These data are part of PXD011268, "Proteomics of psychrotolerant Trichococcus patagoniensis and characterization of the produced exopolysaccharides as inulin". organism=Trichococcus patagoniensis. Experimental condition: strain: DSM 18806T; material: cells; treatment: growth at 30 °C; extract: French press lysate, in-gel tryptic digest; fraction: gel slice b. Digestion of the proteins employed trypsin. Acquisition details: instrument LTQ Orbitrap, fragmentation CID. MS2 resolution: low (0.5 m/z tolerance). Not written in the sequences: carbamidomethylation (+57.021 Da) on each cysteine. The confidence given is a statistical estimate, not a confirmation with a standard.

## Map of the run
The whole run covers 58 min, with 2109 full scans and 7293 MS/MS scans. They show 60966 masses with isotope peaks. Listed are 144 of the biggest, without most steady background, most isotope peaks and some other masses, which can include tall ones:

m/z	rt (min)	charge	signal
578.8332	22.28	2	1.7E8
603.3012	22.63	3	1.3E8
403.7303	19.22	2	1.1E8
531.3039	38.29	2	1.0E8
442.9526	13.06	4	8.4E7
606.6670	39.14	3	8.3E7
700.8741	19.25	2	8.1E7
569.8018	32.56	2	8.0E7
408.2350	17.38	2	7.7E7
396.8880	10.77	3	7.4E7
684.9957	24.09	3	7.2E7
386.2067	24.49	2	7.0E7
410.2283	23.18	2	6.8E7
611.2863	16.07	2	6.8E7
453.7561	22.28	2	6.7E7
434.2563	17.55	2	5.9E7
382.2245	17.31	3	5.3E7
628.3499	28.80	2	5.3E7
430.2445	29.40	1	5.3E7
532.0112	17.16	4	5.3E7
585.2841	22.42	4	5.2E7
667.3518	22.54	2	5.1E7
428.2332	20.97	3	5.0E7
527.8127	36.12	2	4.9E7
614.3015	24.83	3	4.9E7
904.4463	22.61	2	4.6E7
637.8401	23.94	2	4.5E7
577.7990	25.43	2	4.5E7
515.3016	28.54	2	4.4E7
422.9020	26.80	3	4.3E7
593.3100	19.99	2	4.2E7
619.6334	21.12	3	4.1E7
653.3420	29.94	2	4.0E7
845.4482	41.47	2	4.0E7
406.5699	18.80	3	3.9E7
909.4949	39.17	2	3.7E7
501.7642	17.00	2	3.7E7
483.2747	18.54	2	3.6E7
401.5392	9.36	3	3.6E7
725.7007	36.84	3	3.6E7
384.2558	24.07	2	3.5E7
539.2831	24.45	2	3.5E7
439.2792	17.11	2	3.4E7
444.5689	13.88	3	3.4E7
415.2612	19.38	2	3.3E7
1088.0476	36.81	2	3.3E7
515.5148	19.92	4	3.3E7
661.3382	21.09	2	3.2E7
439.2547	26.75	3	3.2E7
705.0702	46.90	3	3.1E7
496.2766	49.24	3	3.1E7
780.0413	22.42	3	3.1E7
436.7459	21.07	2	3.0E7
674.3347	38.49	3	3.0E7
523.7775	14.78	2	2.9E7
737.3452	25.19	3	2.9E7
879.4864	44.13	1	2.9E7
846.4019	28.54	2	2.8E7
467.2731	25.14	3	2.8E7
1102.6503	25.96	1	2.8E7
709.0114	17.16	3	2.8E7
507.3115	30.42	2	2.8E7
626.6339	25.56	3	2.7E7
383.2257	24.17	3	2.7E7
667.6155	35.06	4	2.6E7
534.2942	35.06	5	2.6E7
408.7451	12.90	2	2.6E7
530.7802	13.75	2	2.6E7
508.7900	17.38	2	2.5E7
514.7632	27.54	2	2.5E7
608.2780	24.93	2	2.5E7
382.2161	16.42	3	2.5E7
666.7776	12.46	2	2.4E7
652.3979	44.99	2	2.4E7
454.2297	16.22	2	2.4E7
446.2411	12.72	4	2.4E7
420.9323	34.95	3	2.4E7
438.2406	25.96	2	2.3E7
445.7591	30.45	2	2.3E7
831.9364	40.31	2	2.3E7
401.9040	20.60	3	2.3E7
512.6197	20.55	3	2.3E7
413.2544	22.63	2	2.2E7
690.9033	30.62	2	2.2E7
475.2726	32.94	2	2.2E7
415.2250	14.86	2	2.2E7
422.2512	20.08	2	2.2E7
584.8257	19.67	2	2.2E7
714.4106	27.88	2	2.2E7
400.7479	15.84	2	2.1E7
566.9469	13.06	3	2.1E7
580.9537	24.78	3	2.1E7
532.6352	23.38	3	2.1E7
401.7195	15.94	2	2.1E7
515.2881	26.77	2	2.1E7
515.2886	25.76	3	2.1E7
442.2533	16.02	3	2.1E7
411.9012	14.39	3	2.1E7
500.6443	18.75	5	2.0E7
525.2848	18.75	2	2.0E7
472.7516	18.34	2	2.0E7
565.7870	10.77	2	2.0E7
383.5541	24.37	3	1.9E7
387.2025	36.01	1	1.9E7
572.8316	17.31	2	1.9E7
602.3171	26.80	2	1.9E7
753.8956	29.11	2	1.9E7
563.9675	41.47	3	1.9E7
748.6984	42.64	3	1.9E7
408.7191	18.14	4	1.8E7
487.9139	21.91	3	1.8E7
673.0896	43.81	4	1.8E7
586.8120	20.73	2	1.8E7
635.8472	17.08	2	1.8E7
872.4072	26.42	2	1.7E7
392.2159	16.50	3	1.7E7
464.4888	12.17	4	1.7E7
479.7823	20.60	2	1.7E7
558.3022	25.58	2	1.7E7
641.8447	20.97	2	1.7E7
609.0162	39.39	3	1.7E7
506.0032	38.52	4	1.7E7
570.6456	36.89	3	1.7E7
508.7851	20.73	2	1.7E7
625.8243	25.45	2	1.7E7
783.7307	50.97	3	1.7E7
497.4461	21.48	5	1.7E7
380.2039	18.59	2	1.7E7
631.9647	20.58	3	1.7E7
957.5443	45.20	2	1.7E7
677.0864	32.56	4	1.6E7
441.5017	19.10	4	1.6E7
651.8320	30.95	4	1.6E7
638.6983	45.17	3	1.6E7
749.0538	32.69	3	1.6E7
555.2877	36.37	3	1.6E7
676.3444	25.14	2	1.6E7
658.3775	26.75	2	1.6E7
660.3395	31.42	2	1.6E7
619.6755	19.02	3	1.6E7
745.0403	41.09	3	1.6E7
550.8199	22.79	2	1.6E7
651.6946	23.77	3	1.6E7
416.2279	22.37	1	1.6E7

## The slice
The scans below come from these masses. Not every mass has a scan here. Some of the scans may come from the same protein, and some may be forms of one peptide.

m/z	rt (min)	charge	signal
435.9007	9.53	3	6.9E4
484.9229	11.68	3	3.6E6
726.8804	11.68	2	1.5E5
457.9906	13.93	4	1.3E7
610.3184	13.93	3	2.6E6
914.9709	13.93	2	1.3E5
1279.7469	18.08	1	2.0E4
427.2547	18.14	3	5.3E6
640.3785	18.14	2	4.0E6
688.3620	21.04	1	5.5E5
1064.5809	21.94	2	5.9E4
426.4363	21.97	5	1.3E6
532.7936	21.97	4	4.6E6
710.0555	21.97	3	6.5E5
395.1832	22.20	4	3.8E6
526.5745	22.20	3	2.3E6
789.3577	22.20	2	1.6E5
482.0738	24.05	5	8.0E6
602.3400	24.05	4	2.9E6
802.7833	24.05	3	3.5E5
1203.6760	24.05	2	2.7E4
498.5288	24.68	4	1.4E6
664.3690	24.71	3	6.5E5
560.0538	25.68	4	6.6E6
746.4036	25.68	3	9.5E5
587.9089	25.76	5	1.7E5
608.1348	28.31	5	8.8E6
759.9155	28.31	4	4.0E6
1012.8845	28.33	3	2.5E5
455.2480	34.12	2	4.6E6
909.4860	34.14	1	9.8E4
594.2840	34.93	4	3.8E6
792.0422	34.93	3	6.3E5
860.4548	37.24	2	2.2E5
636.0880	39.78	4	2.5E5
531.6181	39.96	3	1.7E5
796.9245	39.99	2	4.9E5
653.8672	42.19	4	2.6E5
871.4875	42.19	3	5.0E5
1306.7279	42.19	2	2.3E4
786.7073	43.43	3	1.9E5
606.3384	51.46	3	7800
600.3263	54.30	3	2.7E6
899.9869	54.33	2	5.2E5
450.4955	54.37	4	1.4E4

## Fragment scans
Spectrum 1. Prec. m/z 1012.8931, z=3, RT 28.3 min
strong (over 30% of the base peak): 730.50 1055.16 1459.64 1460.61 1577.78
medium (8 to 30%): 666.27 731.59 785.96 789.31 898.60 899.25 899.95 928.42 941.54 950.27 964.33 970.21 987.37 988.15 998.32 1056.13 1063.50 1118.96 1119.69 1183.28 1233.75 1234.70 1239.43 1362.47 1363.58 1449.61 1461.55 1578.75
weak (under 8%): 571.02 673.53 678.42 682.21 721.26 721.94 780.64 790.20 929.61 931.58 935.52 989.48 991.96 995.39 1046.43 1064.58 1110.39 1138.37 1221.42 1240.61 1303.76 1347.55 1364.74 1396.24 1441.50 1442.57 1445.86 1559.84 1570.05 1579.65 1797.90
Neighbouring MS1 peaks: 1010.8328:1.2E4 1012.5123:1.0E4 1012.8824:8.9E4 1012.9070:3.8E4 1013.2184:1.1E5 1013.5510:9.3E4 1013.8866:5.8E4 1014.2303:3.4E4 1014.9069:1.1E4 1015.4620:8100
Call: TIENLTKKPITPLQPPSDEEAFRGQVK (0.99)
Annotation:
571.02	b5
721.26	y13-H2O²⁺
730.50	y13²⁺
789.31	b14²⁺ or y21³⁺
898.60	y24³⁺
899.25	y16²⁺
928.42	b8
929.61	b8 iso1
941.54	y25³⁺ or y17-NH3²⁺
950.27	y17²⁺
964.33	b26³⁺
987.37	b18²⁺
1055.16	y19²⁺
1063.50	y9
1064.58	y9 iso1
1118.96	y20²⁺
1138.37	b10
1183.28	y21²⁺
1233.75	y22²⁺
1239.43	b11
1240.61	b11 iso1
1303.76	b23²⁺
1362.47	y12
1363.58	y12 iso1
1396.24	b25²⁺
1441.50	y13-H2O
1442.57	y13-NH3
1445.86	b26²⁺
1449.61	b13
1459.64	y13
1460.61	y13 iso1
1559.84	b14-H2O
1577.78	b14
1578.75	b14 iso1
1797.90	y16

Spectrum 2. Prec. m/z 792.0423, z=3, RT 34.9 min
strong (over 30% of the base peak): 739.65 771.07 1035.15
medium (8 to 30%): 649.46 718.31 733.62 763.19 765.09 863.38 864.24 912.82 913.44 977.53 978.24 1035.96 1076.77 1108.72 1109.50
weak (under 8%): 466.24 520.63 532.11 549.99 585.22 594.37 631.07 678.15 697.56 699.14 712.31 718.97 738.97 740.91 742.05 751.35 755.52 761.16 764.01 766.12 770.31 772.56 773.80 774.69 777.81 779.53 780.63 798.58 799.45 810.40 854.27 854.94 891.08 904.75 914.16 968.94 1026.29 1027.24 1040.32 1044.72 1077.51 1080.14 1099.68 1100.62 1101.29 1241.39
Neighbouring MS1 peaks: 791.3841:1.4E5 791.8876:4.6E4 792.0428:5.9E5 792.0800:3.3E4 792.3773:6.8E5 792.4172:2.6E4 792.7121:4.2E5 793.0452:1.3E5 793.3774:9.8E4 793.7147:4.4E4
Call: SAM[+15.9949]DEVESLVKETETDKYQR (0.99)
Annotation:
466.24	y3
594.37	y4
649.46	y10²⁺ or b6
718.31	b13²⁺
739.65	y18³⁺
755.52	y12²⁺
763.19	y19³⁺
810.40	y6
863.38	y14²⁺
891.08	b16²⁺
913.44	y15²⁺
977.53	y16²⁺
1035.15	y17²⁺
1077.51	b10
1108.72	y18²⁺

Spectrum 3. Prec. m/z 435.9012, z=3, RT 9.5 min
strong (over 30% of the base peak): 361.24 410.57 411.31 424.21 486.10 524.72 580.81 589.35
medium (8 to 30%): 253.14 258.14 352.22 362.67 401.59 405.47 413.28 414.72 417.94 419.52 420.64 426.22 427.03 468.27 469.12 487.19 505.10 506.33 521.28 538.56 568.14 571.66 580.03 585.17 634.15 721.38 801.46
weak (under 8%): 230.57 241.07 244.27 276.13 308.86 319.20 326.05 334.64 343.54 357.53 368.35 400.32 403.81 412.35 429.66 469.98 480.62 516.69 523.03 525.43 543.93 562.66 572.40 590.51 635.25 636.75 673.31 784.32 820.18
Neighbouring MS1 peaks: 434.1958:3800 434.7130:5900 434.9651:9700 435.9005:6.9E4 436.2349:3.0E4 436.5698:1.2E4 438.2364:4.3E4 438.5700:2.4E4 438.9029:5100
Call: KELDVSETKEK (0.99)
Annotation:
253.14	y4²⁺
258.14	b2 or y2-H2O
276.13	y2
352.22	y6-H2O²⁺
361.24	y6²⁺
401.59	b7²⁺ or y7-H2O²⁺
410.57	y7²⁺
468.27	y8²⁺
469.12	b4-NH3
469.98	b4-NH3 iso1
486.10	b4
487.19	b4 iso1
505.10	y4
524.72	y9²⁺
580.03	b10²⁺ or y10-H2O²⁺
585.17	b5
589.35	y10²⁺
634.15	y5
635.25	y5 iso1
721.38	y6
801.46	b7
820.18	y7

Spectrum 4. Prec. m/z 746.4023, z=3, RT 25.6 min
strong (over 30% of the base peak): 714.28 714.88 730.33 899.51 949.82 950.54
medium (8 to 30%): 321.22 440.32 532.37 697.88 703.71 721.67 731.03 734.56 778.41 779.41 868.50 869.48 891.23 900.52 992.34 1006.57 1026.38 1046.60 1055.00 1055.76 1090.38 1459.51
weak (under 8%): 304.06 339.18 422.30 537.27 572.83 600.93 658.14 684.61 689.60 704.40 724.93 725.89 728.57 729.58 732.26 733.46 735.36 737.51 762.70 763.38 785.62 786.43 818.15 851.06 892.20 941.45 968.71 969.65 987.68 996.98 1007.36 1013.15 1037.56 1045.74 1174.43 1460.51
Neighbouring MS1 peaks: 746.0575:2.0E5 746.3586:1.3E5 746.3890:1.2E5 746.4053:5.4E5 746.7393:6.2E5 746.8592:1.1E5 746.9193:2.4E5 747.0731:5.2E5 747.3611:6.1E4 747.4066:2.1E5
Relative to scan 1, the neutral mass is about 799.47 Da lighter. The peaks in common include scan 1's y13, y13²⁺, y16²⁺, y17²⁺ and y19²⁺. Shifted by that mass: that scan's b10 to 339.18 (b3 here), b11 to 440.32 (b4 here), b14 to 778.41 (b7 here).
Call: KPITPLQPPSDEEAFRGQVK (0.99)
Annotation:
321.22	b3-H2O
339.18	b3
422.30	b4-H2O
440.32	b4
532.37	y9²⁺
537.27	b5
697.88	b19³⁺ or y19-H2O³⁺
703.71	y19³⁺
721.67	y13-H2O²⁺ or y13-NH3²⁺
730.33	y13²⁺
734.56	y6
778.41	b7
779.41	b7 iso1
851.06	y15²⁺
899.51	y16²⁺
949.82	y17²⁺
987.68	b18-H2O²⁺
1006.57	y18²⁺
1055.00	y19²⁺
1174.43	b11
1459.51	y13
1460.51	y13 iso1

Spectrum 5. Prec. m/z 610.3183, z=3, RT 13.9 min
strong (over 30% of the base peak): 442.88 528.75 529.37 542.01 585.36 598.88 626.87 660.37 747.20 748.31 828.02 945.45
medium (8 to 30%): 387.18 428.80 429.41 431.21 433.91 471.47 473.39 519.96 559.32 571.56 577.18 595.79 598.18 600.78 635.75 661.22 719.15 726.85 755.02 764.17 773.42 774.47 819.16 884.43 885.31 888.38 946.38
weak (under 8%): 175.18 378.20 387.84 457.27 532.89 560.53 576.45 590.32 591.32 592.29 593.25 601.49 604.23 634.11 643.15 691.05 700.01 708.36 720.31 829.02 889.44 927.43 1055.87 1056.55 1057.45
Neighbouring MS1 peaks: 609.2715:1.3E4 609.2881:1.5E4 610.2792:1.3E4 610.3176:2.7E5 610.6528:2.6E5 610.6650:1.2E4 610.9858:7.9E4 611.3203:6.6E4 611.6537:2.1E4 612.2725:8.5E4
Call: GYRAEGIHGDLTQQKR (0.99)
Annotation:
175.18	y1
387.18	y6²⁺
431.21	y3
433.91	b8-H2O²⁺
442.88	b8²⁺
471.47	b9²⁺
473.39	y8²⁺
528.75	b10²⁺
532.89	y9-H2O²⁺
542.01	y9²⁺
559.32	y4
577.18	b5
585.36	b11²⁺
598.18	y10²⁺
626.87	y11²⁺
634.11	b6
635.75	b12²⁺
660.37	y5
661.22	y5 iso1
700.01	b13²⁺
726.85	y13²⁺
747.20	b7
748.31	b7 iso1
755.02	b14-H2O²⁺
764.17	b14²⁺
773.42	y6
774.47	y6 iso1
828.02	b15²⁺
884.43	b8
885.31	b8 iso1
888.38	y7
889.44	y7 iso1
927.43	y8-H2O
945.45	y8
946.38	y8 iso1
1056.55	b10
1057.45	b10 iso1

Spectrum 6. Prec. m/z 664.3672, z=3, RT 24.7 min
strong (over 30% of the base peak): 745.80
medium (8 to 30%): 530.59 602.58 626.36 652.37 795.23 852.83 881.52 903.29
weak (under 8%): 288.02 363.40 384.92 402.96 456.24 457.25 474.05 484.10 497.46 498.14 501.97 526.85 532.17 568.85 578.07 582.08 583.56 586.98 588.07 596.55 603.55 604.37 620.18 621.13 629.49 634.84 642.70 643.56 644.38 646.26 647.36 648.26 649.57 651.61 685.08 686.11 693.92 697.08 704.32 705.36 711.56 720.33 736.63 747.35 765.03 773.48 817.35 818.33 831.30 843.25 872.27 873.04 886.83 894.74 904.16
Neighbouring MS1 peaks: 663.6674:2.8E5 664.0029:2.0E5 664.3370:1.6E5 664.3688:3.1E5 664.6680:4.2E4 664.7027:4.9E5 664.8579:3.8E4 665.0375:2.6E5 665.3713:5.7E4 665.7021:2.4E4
Call: DATDVPVKITPERPLPSR (0.99)
Annotation:
384.92	b4-H2O
402.96	b4
484.10	b5-H2O
501.97	b5
530.59	y14³⁺
602.58	y16³⁺
647.36	y11²⁺
745.80	y13²⁺
795.23	y14²⁺
852.83	y15²⁺
903.29	y16²⁺

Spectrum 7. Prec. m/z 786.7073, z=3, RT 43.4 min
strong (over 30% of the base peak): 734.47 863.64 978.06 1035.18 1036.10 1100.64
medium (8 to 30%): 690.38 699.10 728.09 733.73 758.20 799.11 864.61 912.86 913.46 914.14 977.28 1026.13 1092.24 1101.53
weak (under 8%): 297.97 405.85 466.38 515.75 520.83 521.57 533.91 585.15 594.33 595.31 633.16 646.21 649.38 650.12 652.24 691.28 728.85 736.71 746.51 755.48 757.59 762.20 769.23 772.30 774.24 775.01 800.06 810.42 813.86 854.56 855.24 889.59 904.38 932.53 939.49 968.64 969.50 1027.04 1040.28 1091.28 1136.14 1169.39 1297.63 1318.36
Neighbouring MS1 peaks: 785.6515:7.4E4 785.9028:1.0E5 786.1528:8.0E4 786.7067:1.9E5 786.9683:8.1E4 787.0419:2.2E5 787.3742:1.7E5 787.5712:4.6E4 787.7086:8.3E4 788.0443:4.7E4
Against scan 2, this peptide measures about 16.01 Da lighter. The peaks in common include that scan's y4, y6, y12²⁺, y14²⁺, y15²⁺, y16²⁺ and y17²⁺. Moved by the same mass, divided by the ion's charge: that scan's y18²⁺ to 1100.64, y18³⁺ to 734.47.
Call: SAMDEVESLVKETETDKYQR (0.99)
Annotation:
520.83	y8²⁺
594.33	y4
633.16	b6
649.38	y10²⁺
699.10	y11²⁺
734.47	y18³⁺
755.48	y12²⁺
762.20	b7
775.01	b14²⁺
799.11	y13²⁺
810.42	y6
863.64	y14²⁺
913.46	y15²⁺
939.49	y7
977.28	y16²⁺
1026.13	y17-H2O²⁺
1035.18	y17²⁺
1100.64	y18²⁺
1136.14	y19²⁺
1297.63	y10

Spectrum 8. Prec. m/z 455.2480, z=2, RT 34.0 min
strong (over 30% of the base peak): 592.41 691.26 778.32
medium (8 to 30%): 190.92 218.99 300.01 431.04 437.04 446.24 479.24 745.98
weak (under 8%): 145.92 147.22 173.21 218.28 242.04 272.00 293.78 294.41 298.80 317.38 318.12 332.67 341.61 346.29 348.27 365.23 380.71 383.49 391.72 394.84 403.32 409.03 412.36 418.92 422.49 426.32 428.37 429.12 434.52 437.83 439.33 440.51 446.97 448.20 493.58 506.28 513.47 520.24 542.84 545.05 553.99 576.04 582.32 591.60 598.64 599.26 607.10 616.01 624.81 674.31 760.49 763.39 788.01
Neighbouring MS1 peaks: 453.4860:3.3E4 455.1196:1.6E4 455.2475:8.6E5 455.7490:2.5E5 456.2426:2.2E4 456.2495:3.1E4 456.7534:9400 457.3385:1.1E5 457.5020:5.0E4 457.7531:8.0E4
Call: MSVLNAFK (0.99)
Annotation:
147.22	y1
190.92	a2
218.99	b2
300.01	b3-H2O
318.12	b3
365.23	y3
431.04	b4
446.24	precursor-H2O²⁺
479.24	y4
592.41	y5
599.26	b6-NH3
691.26	y6
760.49	y7-H2O
763.39	b7
778.32	y7

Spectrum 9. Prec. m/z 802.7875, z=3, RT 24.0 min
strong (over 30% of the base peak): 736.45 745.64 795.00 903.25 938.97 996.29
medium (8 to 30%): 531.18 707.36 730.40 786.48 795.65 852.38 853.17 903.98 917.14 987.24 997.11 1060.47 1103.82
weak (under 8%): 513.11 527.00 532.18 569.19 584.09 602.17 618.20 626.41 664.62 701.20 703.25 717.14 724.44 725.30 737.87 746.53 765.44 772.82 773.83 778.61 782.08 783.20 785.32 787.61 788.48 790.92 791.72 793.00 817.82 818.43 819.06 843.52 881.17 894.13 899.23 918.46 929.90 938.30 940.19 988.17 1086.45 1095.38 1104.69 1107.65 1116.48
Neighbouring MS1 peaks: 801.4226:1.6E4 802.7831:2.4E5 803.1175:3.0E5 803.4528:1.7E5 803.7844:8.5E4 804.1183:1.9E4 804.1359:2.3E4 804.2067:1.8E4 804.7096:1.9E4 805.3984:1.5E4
Relative to scan 6, this peptide measures about 415.26 Da heavier. Recurring here: scan 6's y13²⁺, y14²⁺, y15²⁺ and y16²⁺. Shifted by that mass: scan 6's b4 to 818.43 (b8 here), b5 to 917.14 (b9 here).
Call: SLSKDATDVPVKITPERPLPSR (0.99)
Annotation:
531.18	b5
532.18	b5 iso1
602.17	b6
703.25	b7
707.36	y6-H2O or y19³⁺
736.45	y20³⁺ or y13-H2O²⁺
745.64	y13²⁺
795.00	y14²⁺
818.43	b8
852.38	y15²⁺
903.25	y16²⁺
917.14	b9
938.97	y17²⁺
987.24	y18-H2O²⁺
996.29	y18²⁺
1060.47	y19²⁺
1103.82	y20²⁺

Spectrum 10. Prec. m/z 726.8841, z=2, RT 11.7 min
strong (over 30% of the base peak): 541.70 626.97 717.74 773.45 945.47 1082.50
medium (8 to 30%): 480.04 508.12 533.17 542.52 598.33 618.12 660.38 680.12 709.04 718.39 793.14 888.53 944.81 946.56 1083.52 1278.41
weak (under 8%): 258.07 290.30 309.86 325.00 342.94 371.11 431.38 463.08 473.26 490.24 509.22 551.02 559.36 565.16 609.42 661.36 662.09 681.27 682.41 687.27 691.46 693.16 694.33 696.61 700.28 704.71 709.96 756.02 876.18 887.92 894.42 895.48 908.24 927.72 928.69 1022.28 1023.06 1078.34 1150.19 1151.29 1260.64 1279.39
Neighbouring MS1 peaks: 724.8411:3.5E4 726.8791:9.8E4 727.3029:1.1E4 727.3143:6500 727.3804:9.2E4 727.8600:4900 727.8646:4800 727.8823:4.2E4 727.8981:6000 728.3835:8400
Against scan 5, the neutral mass is about 376.18 Da lighter. The peaks in common include scan 5's y5, y6, y7, y8, y8²⁺, y9²⁺, y10²⁺ and y11²⁺. Shifted by that mass: that scan's b6 to 258.07 (b3 here), b7 to 371.11 (b4 here), b8 to 508.12 (b5 here), b10 to 680.12 (b7 here).
Call: AEGIHGDLTQQKR (0.99)
Annotation:
258.07	b3
371.11	b4
431.38	y3
473.26	y8²⁺
480.04	a5
490.24	b5-H2O
508.12	b5
509.22	b5 iso1
541.70	y9²⁺
559.36	y4
565.16	b6
598.33	y10²⁺
626.97	y11²⁺
660.38	y5
661.36	y5 iso1
662.09	b7-H2O
680.12	b7
681.27	b7 iso1
691.46	y12²⁺
717.74	precursor-H2O²⁺
773.45	y6
793.14	b8
888.53	y7
894.42	b9
895.48	b9 iso1
945.47	y8
946.56	y8 iso1
1022.28	b10
1082.50	y9
1083.52	y9 iso1
1260.64	b12-H2O
1278.41	b12
1279.39	b12 iso1

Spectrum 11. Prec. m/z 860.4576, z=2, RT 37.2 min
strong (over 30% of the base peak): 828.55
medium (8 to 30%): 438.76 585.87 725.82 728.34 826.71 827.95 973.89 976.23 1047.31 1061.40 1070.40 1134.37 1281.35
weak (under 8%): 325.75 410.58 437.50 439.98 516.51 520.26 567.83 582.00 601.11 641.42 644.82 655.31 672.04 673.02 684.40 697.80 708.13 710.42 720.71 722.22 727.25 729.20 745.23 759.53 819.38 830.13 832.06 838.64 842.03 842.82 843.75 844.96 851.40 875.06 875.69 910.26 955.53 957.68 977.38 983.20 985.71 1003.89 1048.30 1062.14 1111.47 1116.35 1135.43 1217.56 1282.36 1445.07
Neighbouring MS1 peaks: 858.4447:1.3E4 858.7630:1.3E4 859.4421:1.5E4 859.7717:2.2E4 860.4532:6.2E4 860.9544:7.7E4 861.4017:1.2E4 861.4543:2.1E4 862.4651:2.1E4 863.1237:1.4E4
Call: [-17.0265]-QTLLFSATM[+15.9949]PDQIKK (0.99)
Annotation:
325.75	b3
438.76	b4
585.87	b5
697.80	y12²⁺
727.25	b7-NH3
728.34	y6
729.20	y6 iso1
875.06	y7
976.23	y8
977.38	y8 iso1
1047.31	y9
1048.30	y9 iso1
1061.40	a10
1116.35	y10-H2O
1134.37	y10
1135.43	y10 iso1
1281.35	y11
1282.36	y11 iso1

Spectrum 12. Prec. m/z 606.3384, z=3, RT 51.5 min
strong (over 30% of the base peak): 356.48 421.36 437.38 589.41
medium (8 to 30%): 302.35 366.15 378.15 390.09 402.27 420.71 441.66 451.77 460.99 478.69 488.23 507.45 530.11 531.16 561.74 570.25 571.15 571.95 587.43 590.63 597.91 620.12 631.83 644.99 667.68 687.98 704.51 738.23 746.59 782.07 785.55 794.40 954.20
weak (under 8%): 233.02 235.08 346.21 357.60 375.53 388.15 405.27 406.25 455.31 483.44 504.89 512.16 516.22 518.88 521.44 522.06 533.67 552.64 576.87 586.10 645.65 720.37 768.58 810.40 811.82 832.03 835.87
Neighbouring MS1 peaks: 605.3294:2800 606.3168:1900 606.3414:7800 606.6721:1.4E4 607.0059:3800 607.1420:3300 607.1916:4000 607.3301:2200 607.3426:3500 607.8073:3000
Call: unidentified

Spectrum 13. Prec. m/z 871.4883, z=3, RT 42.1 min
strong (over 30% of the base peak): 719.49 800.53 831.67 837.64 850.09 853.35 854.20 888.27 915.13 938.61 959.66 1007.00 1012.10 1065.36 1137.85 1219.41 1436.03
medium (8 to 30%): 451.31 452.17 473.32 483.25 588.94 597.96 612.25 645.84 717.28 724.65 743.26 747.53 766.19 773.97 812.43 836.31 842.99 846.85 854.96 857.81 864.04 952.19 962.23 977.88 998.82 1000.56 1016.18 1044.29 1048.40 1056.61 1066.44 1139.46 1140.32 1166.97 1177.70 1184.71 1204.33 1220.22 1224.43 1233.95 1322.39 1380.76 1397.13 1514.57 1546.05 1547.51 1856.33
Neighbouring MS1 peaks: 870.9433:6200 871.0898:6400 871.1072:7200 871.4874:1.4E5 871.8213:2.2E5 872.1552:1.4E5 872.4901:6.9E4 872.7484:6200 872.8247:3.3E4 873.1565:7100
Call: AIQGIVIAPTRELAIQTQEELYR (0.99)
Annotation:
451.31	y3
483.25	b5 or b10²⁺
773.97	b15²⁺
837.64	y6
938.61	y7
959.66	y16²⁺
1016.18	y17²⁺
1065.36	y18²⁺

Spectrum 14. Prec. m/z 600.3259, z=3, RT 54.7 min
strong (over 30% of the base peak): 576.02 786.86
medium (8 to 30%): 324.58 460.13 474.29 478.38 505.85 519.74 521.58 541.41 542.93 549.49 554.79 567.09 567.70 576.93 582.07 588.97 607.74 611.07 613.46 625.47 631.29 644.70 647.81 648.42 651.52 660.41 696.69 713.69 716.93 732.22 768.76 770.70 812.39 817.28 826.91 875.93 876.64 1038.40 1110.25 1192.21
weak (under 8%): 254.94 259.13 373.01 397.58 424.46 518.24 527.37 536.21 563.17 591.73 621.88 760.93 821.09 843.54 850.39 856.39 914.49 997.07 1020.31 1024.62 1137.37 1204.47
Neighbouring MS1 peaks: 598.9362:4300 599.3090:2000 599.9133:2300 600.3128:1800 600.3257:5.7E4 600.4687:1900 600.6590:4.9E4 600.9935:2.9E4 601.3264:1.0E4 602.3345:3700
Call: LLEEHTAEDLVAAFLK (0.99)
Annotation:
478.38	y4
519.74	b9²⁺
549.49	y5
576.02	b10²⁺
648.42	y6
770.70	b14²⁺
786.86	y14²⁺
826.91	b15²⁺
843.54	y15²⁺
876.64	y8
1038.40	b9

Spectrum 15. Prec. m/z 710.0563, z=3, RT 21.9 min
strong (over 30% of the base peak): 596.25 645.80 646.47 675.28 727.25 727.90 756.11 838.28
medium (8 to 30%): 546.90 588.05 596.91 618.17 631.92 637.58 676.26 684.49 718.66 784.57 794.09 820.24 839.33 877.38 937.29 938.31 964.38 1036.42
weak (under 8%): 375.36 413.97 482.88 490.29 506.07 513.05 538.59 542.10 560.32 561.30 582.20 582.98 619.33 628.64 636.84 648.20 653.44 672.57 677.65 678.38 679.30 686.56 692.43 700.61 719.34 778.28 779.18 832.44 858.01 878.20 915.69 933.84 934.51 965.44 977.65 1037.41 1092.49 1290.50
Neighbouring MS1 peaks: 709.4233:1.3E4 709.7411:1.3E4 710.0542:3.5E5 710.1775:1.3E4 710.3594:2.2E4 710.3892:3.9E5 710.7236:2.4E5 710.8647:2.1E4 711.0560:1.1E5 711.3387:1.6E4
Call: LGKDKHVSVQVVYGGADISR (0.99)
Annotation:
490.29	y4
542.10	b5
546.90	b10²⁺ or b16³⁺
596.25	b11²⁺
618.17	y6
619.33	y6 iso1
645.80	b12²⁺
675.28	y7
676.26	y7 iso1
679.30	b6
727.90	b13²⁺
756.11	b14²⁺
778.28	b7
779.18	b7 iso1
784.57	b15²⁺
794.09	y15²⁺
820.24	y8-H2O or b16²⁺
838.28	y8
839.33	y8 iso1
858.01	y16²⁺
877.38	b17²⁺
933.84	b18²⁺
937.29	y9
938.31	y9 iso1
964.38	b9
965.44	b9 iso1
977.65	b19²⁺
1036.42	y10
1037.41	y10 iso1
1092.49	b10
1290.50	b12

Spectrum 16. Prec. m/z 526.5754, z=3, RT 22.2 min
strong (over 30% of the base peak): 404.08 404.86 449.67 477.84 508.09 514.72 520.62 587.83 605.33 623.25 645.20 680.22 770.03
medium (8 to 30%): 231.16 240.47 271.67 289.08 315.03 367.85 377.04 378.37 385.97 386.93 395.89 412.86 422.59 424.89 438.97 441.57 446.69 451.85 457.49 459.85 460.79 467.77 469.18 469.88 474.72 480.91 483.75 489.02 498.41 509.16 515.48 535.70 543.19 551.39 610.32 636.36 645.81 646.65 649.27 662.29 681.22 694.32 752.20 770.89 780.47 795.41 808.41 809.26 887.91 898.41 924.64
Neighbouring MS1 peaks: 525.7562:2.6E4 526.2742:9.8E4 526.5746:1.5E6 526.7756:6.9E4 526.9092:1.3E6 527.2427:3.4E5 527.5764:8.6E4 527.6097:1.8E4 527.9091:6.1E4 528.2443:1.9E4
Call: CKDFEKFDTMTR (0.99)
Annotation:
289.08	b2
385.97	y6²⁺ or b3-H2O
404.08	b3
404.86	b6²⁺
449.67	y7²⁺
508.09	y4
509.16	y4 iso1
514.72	y8²⁺
520.62	precursor-H2O³⁺
535.70	b8²⁺
587.83	y9²⁺
623.25	y5
645.20	y10²⁺
662.29	b5-H2O
680.22	b5
808.41	b6
809.26	b6 iso1
898.41	y7

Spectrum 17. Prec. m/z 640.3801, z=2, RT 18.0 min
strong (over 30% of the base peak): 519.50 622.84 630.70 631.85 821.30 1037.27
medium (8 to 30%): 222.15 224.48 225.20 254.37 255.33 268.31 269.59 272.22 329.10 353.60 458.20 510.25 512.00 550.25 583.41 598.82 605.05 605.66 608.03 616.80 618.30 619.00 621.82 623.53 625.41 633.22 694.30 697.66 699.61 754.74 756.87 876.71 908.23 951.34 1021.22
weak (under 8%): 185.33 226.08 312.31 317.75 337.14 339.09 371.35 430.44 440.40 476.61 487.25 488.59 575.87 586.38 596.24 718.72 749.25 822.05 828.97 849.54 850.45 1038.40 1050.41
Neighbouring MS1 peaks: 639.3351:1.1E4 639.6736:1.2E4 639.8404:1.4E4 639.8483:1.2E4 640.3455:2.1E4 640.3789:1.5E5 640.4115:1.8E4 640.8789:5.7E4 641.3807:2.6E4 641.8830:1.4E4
Call: NKPQIIVGTPGR (0.99)
Annotation:
329.10	y3
487.25	y5
519.50	y10²⁺
583.41	y11²⁺
586.38	y6
694.30	b6
850.45	b8
951.34	b9
1037.27	y10
1038.40	y10 iso1

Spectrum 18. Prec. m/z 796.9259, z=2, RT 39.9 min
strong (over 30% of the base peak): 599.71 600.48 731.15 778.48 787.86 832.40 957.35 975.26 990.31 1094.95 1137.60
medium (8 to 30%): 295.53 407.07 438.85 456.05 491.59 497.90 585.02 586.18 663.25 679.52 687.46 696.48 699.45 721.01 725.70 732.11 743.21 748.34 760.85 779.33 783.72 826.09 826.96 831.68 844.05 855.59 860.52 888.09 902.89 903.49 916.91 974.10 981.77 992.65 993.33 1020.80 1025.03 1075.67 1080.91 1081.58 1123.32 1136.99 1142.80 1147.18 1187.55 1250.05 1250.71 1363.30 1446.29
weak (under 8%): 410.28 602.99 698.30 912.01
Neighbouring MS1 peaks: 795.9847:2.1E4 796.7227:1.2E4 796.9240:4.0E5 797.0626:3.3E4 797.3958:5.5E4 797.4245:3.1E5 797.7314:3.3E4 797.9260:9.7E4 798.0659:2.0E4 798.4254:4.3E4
Call: QTLLFSATMPDQIK (0.99)
Annotation:
456.05	b4
586.18	b5-NH3
600.48	y5
731.15	y6
732.11	y6 iso1
787.86	precursor-H2O²⁺
832.40	y7
903.49	y8
990.31	y9
993.33	b9
1137.60	y10
1187.55	b11-H2O
1250.71	y11

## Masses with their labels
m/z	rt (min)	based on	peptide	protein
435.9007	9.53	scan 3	KELDVSETKEK	Putative N6-adenine-specific DNA methylase (A0A2T5IKE1)
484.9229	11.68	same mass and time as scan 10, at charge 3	AEGIHGDLTQQKR	cshA
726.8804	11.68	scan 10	AEGIHGDLTQQKR	cshA
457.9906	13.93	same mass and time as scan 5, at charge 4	GYRAEGIHGDLTQQKR	cshA
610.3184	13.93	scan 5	GYRAEGIHGDLTQQKR	cshA
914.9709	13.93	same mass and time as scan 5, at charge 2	GYRAEGIHGDLTQQKR	cshA
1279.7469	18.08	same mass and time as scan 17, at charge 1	NKPQIIVGTPGR	cshA
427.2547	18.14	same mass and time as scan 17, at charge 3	NKPQIIVGTPGR	cshA
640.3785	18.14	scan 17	NKPQIIVGTPGR	cshA
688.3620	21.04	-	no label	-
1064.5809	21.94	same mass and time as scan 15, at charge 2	LGKDKHVSVQVVYGGADISR	cshA
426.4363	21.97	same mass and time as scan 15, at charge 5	LGKDKHVSVQVVYGGADISR	cshA
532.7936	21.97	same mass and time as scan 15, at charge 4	LGKDKHVSVQVVYGGADISR	cshA
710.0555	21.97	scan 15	LGKDKHVSVQVVYGGADISR	cshA
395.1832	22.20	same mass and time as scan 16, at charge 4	CKDFEKFDTMTR	cshA
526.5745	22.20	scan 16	CKDFEKFDTMTR	cshA
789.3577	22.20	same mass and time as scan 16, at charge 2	CKDFEKFDTMTR	cshA
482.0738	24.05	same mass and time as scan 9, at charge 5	SLSKDATDVPVKITPERPLPSR	cshA
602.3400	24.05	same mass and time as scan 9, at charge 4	SLSKDATDVPVKITPERPLPSR	cshA
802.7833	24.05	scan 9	SLSKDATDVPVKITPERPLPSR	cshA
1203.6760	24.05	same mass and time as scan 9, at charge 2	SLSKDATDVPVKITPERPLPSR	cshA
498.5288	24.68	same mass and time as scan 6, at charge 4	DATDVPVKITPERPLPSR	cshA
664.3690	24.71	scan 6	DATDVPVKITPERPLPSR	cshA
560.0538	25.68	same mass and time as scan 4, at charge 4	KPITPLQPPSDEEAFRGQVK	cshA
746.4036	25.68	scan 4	KPITPLQPPSDEEAFRGQVK	cshA
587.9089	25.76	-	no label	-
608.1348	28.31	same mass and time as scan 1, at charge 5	TIENLTKKPITPLQPPSDEEAFRGQVK	cshA
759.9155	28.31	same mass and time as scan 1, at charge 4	TIENLTKKPITPLQPPSDEEAFRGQVK	cshA
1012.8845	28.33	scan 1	TIENLTKKPITPLQPPSDEEAFRGQVK	cshA
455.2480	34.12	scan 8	MSVLNAFK	cshA
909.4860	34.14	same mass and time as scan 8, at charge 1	MSVLNAFK	cshA
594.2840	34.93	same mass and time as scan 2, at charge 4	SAM[+15.9949]DEVESLVKETETDKYQR	cshA
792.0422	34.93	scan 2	SAM[+15.9949]DEVESLVKETETDKYQR	cshA
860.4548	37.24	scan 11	[-17.0265]-QTLLFSATM[+15.9949]PDQIKK	cshA
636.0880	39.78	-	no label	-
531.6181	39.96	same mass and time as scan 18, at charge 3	QTLLFSATMPDQIK	cshA
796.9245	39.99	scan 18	QTLLFSATMPDQIK	cshA
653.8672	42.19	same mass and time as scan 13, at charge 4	AIQGIVIAPTRELAIQTQEELYR	cshA
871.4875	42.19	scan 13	AIQGIVIAPTRELAIQTQEELYR	cshA
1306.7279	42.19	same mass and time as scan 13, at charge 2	AIQGIVIAPTRELAIQTQEELYR	cshA
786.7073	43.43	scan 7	SAMDEVESLVKETETDKYQR	cshA
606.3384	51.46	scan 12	no label	-
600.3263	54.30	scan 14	LLEEHTAEDLVAAFLK	cshA
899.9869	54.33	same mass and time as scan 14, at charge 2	LLEEHTAEDLVAAFLK	cshA
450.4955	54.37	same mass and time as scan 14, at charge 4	LLEEHTAEDLVAAFLK	cshA

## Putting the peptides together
- Scans 1, 2, 4, 5, 6, 7, 8, 9, 10, 11, 13, 14, 15, 16, 17 and 18: 15 peptides of DEAD-box ATP-dependent RNA helicase CshA (cshA, A0A2T5IF61). These scans cover residues 69-111, 118-129, 176-190, 221-232, 263-286, 353-399 and 404-441 of its 524 residues.